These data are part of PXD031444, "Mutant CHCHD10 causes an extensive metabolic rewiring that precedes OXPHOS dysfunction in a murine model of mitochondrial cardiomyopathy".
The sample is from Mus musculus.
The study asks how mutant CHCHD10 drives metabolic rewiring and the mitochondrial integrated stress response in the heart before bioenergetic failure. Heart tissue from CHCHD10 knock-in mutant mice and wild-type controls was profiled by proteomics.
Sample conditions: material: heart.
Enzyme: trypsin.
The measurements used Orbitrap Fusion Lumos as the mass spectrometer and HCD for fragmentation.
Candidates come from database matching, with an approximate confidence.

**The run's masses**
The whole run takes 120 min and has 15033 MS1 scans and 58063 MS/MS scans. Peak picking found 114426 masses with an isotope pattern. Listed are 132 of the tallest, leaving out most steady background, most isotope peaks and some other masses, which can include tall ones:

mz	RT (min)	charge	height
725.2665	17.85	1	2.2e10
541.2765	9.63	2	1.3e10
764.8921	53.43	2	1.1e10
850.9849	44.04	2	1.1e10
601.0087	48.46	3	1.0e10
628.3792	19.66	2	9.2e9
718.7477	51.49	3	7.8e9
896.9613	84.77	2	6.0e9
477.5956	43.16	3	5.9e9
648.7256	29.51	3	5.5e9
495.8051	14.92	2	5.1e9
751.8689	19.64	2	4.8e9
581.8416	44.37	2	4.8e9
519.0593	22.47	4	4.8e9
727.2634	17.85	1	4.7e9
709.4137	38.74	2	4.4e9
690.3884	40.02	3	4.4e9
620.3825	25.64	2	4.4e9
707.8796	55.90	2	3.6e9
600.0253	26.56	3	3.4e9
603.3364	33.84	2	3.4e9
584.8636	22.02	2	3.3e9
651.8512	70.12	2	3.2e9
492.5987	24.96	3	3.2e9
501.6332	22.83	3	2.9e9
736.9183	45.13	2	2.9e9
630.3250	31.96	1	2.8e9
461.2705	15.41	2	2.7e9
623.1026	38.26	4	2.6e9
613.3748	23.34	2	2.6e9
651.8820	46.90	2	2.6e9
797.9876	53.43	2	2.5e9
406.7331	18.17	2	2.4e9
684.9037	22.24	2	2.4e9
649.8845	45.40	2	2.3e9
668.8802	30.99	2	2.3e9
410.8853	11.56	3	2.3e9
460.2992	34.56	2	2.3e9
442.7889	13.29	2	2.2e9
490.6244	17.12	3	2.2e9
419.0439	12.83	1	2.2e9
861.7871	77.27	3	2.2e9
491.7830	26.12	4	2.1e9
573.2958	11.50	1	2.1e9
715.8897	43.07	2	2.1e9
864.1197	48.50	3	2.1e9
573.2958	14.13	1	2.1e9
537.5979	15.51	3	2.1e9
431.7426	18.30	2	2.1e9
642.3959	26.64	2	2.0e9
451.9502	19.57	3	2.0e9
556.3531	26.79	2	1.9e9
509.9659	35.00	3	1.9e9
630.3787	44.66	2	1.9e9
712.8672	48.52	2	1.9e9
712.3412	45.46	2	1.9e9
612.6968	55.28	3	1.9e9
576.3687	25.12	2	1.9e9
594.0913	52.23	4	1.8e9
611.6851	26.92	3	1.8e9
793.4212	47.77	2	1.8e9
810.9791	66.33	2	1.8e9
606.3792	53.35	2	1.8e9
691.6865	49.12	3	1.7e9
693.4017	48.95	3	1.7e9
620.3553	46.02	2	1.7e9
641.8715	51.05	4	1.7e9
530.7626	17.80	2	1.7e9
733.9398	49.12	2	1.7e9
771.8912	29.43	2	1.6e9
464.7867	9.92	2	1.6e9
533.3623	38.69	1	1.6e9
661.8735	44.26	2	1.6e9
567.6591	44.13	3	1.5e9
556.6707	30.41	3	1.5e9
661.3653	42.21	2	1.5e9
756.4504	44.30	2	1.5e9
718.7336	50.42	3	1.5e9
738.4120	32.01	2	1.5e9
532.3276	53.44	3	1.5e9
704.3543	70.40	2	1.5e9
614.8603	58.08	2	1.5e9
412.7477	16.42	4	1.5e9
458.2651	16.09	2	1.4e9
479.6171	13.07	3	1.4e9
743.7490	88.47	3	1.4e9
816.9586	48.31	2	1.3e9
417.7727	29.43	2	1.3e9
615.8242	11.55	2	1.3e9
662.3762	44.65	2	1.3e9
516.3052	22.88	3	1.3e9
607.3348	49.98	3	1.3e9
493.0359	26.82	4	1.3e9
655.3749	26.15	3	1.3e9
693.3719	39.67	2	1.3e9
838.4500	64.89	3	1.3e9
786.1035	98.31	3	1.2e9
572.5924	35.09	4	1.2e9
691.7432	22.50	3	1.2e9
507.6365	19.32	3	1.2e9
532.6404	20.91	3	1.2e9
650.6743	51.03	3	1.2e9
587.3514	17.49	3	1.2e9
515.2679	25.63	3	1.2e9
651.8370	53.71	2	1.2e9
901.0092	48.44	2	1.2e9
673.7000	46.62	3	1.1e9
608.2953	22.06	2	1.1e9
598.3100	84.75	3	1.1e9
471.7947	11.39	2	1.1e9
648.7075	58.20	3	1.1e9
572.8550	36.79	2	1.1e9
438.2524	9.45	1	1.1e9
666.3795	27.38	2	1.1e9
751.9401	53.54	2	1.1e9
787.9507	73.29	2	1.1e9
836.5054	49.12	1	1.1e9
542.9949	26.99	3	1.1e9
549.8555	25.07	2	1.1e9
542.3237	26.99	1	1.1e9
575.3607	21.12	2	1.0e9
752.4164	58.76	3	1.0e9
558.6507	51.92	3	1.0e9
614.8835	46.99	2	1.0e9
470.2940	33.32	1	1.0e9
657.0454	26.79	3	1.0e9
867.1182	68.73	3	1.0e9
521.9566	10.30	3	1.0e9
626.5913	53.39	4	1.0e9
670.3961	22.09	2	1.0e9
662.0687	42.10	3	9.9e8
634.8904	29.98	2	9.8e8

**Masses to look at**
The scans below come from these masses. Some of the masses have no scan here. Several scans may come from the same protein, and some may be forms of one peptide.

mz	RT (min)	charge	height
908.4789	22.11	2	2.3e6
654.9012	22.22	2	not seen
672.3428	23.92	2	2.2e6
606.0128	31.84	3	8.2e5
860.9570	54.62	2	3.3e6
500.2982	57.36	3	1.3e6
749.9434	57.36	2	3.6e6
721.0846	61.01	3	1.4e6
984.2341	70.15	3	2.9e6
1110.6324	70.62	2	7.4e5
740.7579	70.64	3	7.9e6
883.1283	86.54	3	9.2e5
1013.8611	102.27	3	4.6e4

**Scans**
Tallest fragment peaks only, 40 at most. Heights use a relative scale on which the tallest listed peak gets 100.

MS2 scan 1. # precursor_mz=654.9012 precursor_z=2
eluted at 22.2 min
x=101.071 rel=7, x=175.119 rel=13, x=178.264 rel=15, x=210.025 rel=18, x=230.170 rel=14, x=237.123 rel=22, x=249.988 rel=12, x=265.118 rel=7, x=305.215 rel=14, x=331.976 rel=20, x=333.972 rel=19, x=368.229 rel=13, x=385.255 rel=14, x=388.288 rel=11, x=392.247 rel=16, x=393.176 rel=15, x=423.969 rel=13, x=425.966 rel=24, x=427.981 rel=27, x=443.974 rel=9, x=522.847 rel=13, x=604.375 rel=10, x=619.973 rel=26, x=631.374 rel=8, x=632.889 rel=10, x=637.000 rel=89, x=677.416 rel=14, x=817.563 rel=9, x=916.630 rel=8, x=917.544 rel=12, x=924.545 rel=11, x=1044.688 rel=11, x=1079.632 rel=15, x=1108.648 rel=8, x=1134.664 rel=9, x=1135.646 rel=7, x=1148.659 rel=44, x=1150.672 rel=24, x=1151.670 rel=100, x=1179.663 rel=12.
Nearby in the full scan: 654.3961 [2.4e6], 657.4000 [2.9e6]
Best candidate: TYQVK(tmtpro)PIR, 0.99
Labelled peaks: 101.071 imm(Q), 175.119 y1, 237.123 a2, 265.118 b2, 305.215 intact tag, 368.229 y3-NH3, 385.255 y3, 393.176 b3, 522.847 y6++, 604.375 y7++, 817.563 y4, 916.630 y5, 924.545 b5, 1044.688 y6, 1134.664 b7

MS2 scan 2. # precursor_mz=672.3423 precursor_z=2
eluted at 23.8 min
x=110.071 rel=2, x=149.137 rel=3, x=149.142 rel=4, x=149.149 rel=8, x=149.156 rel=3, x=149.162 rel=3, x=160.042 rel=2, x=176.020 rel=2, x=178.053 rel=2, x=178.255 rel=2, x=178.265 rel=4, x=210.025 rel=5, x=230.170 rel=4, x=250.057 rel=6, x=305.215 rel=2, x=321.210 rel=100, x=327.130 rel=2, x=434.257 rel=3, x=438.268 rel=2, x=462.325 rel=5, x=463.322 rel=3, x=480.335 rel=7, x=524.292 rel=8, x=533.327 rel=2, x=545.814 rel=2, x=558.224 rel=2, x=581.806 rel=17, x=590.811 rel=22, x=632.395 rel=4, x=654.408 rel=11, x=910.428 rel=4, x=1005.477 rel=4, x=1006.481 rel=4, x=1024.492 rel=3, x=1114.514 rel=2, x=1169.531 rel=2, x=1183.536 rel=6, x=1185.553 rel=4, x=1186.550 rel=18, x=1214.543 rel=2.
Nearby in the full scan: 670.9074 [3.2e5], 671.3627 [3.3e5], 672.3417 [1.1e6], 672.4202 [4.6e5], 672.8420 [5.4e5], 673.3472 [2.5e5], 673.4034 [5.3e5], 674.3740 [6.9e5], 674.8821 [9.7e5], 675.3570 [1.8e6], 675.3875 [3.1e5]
Best candidate: (tmtpro)-EVVSRGDDY, 0.90
Labelled peaks: 305.215 intact tag, 434.257 b1, 438.268 b5++, 524.292 b7++, 533.327 b2, 581.806 b8++, 632.395 b3, 910.428 y8

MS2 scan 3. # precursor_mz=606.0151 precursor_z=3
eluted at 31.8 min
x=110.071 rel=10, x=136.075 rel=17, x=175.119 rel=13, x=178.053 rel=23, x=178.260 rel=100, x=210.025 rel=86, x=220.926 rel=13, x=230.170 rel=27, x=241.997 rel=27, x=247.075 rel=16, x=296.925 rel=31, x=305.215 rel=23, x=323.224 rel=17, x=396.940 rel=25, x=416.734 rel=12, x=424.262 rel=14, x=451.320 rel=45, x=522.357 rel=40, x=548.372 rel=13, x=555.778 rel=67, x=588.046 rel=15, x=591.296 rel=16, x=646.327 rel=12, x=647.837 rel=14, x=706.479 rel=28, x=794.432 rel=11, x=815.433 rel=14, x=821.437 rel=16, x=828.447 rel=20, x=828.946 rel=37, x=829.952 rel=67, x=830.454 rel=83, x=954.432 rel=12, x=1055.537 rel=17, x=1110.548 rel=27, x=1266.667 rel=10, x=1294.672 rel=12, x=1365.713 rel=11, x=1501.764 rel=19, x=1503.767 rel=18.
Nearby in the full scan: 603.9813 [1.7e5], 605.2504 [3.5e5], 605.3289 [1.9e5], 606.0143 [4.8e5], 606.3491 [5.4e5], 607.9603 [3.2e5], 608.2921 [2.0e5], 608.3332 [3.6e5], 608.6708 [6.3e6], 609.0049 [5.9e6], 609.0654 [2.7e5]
Best candidate: (tmtpro)-NRQEYDALAK(tmtpro), 0.99
Labelled peaks: 136.075 imm(Y), 305.215 intact tag, 416.734 b4++, 451.320 y1, 522.357 y2, 555.778 b6++, 591.296 b7++, 647.837 b8++, 706.479 y4, 815.433 b4-NH3, 1110.548 b6, 1294.672 b8, 1365.713 b9

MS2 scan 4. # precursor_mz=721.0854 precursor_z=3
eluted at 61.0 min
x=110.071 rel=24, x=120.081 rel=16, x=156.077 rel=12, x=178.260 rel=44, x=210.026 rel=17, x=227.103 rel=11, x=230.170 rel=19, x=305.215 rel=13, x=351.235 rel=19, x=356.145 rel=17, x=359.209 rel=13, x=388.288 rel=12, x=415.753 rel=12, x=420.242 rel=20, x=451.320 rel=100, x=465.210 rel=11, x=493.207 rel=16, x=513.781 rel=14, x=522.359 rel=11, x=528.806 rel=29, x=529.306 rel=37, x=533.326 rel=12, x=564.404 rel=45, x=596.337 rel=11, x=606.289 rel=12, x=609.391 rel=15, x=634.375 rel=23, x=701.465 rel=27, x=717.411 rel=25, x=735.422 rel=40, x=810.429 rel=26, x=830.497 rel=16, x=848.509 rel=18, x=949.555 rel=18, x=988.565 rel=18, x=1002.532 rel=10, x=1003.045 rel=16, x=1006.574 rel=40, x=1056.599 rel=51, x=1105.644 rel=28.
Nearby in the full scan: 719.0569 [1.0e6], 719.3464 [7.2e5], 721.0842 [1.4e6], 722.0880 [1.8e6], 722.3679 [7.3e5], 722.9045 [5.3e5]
Best candidate: (tmtpro)-DITTLTGVPEEHIK(tmtpro), 0.99
Labelled peaks: 110.071 imm(H), 227.103 int(PE), 305.215 intact tag, 351.235 y3++, 356.145 int(PEE), 415.753 y4++, 420.242 b1, 451.320 y1, 493.207 int(PEEH), 528.806 y6++, 529.306 y6++ M+1, 533.326 b2, 564.404 y2, 606.289 int(PEEHI), 634.375 b3, 701.465 y3, 717.411 b4-H2O, 735.422 b4, 848.509 b5, 949.555 b6, 988.565 b7-H2O, 1006.574 b7, 1056.599 y6, 1105.644 b8

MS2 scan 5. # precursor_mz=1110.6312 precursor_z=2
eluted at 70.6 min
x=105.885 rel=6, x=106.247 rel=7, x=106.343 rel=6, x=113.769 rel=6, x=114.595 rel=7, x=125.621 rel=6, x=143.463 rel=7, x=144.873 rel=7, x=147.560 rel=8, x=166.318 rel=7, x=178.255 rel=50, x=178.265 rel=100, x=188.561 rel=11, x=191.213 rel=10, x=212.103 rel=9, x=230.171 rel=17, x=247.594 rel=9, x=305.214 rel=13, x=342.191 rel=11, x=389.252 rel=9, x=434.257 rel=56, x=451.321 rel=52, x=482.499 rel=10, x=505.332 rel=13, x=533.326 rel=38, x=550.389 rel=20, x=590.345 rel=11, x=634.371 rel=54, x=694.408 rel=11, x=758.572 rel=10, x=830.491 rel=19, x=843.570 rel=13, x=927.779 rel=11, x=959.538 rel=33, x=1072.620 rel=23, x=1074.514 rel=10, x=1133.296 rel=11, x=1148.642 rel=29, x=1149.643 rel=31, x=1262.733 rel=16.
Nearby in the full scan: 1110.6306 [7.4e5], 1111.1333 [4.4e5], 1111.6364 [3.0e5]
Best candidate: (tmtpro)-EVTPVELPNC(cam)NLVK(tmtpro), 0.99
Labelled peaks: 212.103 int(PN), 305.214 intact tag, 434.257 b1, 451.321 y1, 505.332 a2, 533.326 b2, 550.389 y2, 634.371 b3, 830.491 b5, 959.538 b6, 1072.620 b7, 1148.642 y7, 1149.643 y7 M+1

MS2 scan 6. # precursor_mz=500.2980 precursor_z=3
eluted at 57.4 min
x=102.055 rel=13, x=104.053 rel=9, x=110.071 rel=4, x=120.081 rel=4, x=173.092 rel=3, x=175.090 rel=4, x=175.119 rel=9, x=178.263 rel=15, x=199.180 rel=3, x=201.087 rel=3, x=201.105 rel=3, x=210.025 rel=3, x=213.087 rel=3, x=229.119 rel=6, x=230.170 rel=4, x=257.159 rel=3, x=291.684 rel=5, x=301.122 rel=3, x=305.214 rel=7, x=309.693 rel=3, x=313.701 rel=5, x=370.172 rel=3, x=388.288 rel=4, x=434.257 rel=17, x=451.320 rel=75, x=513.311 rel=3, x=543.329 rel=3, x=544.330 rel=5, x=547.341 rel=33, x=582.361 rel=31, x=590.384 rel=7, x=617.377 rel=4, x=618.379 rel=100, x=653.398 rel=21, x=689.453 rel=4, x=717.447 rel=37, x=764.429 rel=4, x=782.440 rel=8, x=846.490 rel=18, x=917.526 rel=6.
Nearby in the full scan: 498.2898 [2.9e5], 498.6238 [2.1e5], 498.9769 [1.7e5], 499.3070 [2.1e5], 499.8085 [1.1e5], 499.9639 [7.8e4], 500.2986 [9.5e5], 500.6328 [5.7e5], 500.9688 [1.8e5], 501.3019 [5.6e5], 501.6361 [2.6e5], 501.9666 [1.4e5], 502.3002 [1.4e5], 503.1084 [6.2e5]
Best candidate: (tmtpro)-ELAVEAMK(tmtpro), 0.99
Labelled peaks: 102.055 imm(E), 104.053 imm(M), 173.092 int(EA-CO), 201.087 int(EA), 229.119 int(VE), 291.684 y2++, 305.214 intact tag, 434.257 b1, 451.320 y1, 547.341 b2, 582.361 y2, 590.384 a3, 618.379 b3, 653.398 y3, 689.453 a4, 717.447 b4, 764.429 y4-H2O, 782.440 y4, 846.490 b5, 917.526 b6

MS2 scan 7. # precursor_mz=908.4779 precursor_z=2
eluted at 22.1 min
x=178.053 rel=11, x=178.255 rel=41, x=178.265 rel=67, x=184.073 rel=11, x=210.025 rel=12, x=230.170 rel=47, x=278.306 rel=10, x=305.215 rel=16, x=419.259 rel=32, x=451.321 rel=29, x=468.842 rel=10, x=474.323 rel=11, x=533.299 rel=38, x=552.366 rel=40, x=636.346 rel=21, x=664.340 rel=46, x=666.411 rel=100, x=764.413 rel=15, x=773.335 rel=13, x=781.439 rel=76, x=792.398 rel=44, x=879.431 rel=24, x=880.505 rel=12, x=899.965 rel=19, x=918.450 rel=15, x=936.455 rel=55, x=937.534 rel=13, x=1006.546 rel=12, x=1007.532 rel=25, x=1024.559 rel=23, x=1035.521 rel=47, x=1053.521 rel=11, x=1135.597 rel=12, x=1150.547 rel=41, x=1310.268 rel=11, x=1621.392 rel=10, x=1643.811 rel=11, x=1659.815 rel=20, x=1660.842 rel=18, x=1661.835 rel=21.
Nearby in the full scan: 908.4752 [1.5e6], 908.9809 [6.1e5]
Best candidate: (tmtpro)-NNMQSGVN(deam)NTK(tmtpro), 0.98
Labelled peaks: 305.215 intact tag, 419.259 b1, 451.321 y1, 533.299 b2, 552.366 y2, 636.346 a3, 664.340 b3, 666.411 y3, 764.413 y4-NH3, 781.439 y4, 792.398 b4, 879.431 b5, 880.505 y5, 899.965 p-NH3++, 918.450 b6-H2O, 936.455 b6, 937.534 y6, 1006.546 y7-H2O, 1007.532 y7-NH3, 1024.559 y7, 1035.521 b7, 1135.597 y8-NH3, 1150.547 b8

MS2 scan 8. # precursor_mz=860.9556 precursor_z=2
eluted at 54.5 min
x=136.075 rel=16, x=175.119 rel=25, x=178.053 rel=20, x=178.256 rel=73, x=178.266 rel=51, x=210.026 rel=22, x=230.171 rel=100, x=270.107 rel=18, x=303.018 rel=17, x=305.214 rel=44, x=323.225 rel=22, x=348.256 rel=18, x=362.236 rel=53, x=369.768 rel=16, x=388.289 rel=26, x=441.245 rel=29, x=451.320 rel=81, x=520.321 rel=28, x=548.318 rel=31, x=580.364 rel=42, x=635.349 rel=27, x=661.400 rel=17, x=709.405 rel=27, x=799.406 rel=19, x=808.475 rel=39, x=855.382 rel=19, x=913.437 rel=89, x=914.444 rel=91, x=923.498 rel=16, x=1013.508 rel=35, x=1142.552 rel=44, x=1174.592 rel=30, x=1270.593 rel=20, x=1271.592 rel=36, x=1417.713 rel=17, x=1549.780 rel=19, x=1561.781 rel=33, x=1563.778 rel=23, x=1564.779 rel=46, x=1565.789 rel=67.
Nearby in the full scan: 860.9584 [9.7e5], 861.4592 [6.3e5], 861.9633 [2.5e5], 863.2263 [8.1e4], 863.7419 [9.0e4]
Best candidate: (tmtpro)-GWSYDVEEK(tmtpro), 0.99
Labelled peaks: 136.075 imm(Y), 305.214 intact tag, 362.236 b1, 451.320 y1, 520.321 a2, 548.318 b2, 580.364 y2, 635.349 b3, 709.405 y3, 808.475 y4, 913.437 b5, 914.444 b5 M+1, 923.498 y5, 1270.593 b8

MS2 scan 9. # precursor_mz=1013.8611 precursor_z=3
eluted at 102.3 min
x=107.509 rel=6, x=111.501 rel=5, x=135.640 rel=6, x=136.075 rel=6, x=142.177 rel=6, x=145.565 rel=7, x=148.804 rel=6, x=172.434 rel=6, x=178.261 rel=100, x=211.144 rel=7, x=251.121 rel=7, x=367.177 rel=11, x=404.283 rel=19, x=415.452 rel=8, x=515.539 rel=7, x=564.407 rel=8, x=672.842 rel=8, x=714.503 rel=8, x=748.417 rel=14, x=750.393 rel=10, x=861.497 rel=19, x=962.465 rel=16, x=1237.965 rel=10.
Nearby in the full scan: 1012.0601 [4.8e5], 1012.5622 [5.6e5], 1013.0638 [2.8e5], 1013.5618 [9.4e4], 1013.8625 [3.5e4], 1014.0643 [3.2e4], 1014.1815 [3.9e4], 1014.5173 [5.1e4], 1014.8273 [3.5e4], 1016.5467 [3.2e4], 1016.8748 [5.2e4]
Best candidate: no confident match

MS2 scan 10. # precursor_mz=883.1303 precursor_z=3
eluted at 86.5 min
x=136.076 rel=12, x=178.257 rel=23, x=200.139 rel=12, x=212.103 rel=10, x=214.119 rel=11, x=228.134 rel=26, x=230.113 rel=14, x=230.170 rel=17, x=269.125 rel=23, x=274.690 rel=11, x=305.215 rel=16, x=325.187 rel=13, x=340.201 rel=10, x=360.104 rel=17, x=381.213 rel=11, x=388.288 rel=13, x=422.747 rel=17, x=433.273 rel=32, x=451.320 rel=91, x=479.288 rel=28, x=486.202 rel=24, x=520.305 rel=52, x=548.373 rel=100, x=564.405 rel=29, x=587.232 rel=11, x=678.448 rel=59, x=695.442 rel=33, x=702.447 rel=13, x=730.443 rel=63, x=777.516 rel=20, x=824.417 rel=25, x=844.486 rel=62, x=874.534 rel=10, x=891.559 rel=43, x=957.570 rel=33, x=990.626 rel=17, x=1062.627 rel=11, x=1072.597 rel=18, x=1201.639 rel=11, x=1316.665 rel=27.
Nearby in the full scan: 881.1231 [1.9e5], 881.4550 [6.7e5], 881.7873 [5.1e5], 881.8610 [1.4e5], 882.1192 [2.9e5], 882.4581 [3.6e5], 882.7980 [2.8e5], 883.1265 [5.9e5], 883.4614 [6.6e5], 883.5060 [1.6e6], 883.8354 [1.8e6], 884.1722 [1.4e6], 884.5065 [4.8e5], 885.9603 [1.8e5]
Best candidate: VQTDPPSVPIC(cam)DLYPNGVFPK(tmtpro), 0.90
Labelled peaks: 136.076 imm(Y), 200.139 a2, 228.134 b2, 269.125 int(PNG), 274.690 y2++, 305.215 intact tag, 381.213 int(PPSV), 451.320 y1, 486.202 int(PIC(cam)D), 548.373 y2, 695.442 y3, 824.417 b8, 1062.627 y7

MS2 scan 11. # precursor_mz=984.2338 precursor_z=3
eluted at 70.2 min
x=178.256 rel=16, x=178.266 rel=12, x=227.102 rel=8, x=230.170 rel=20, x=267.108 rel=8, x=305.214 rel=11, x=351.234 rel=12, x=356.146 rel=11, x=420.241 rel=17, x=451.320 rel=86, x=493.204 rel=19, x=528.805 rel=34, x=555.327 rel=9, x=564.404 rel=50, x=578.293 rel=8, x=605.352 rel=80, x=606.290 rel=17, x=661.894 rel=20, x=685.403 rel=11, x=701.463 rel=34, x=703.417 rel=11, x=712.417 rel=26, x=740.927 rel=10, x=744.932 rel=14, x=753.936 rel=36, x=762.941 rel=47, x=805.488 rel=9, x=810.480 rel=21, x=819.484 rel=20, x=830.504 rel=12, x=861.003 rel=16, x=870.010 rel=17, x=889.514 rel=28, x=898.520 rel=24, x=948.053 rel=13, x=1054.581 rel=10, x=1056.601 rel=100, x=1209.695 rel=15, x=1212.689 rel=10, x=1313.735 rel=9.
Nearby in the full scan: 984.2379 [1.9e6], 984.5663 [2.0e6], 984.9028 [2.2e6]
Compared with scan 4, this peptide measures about 789.45 Da heavier. Recurring here: that scan's b1, y1, y2, y3, y3++, y6 and y6++.
Best candidate: (tmtpro)-DEK(tmtpro)LDITTLTGVPEEHIK(tmtpro), 0.99
Labelled peaks: 227.102 int(PE), 267.108 int(EH), 305.214 intact tag, 351.234 y3++, 356.146 int(PEE), 420.241 b1, 451.320 y1, 493.204 int(PEEH), 528.805 y6++, 564.404 y2, 605.352 b5++, 606.290 int(PEEHI), 661.894 b6++, 701.463 y3, 703.417 b7-H2O++, 712.417 b7++, 753.936 b8-H2O++, 762.941 b8++, 810.480 b9-H2O++, 819.484 b9++, 830.504 y4, 861.003 b10-H2O++, 870.010 b10++, 889.514 b11-H2O++, 898.520 b11++, 948.053 b12++, 1056.601 y6, 1209.695 b5, 1212.689 y8, 1313.735 y9

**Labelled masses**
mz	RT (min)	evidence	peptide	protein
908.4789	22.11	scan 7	(tmtpro)-NNMQSGVN(deam)NTK(tmtpro)	Ndufs4
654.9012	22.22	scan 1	TYQVK(tmtpro)PIR	Metap2
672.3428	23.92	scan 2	(tmtpro)-EVVSRGDDY	Metap2
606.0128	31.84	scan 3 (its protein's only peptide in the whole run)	(tmtpro)-NRQEYDALAK(tmtpro)	Thoc7 (rests on one peptide)
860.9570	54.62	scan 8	(tmtpro)-GWSYDVEEK(tmtpro)	Ndufs4
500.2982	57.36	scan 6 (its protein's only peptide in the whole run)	(tmtpro)-ELAVEAMK(tmtpro)	Fblim1 (rests on one peptide)
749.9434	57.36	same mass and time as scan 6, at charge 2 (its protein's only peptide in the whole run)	(tmtpro)-ELAVEAMK(tmtpro)	Fblim1 (rests on one peptide)
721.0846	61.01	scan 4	(tmtpro)-DITTLTGVPEEHIK(tmtpro)	Ndufs4
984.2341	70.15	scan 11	(tmtpro)-DEK(tmtpro)LDITTLTGVPEEHIK(tmtpro)	Ndufs4
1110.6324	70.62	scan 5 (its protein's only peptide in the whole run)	(tmtpro)-EVTPVELPNC(cam)NLVK(tmtpro)	Pon1 (rests on one peptide)
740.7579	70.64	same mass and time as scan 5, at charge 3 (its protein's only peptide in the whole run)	(tmtpro)-EVTPVELPNC(cam)NLVK(tmtpro)	Pon1 (rests on one peptide)
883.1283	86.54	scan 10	VQTDPPSVPIC(cam)DLYPNGVFPK(tmtpro)	Metap2
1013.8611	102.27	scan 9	no label	-

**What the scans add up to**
- Scans 1, 2 and 10: 3 peptides of Methionine aminopeptidase 2 (Metap2, O08663). These scans cover residues 111-131, 319-326 and 470-478 of its 478 residues.
- Scans 4, 7, 8 and 11: 4 peptides of NADH dehydrogenase [ubiquinone] iron-sulfur protein 4, mitochondrial (Ndufs4, Q9CXZ1). These scans cover residues 56-73, 85-95 and 142-150 of its 175 residues.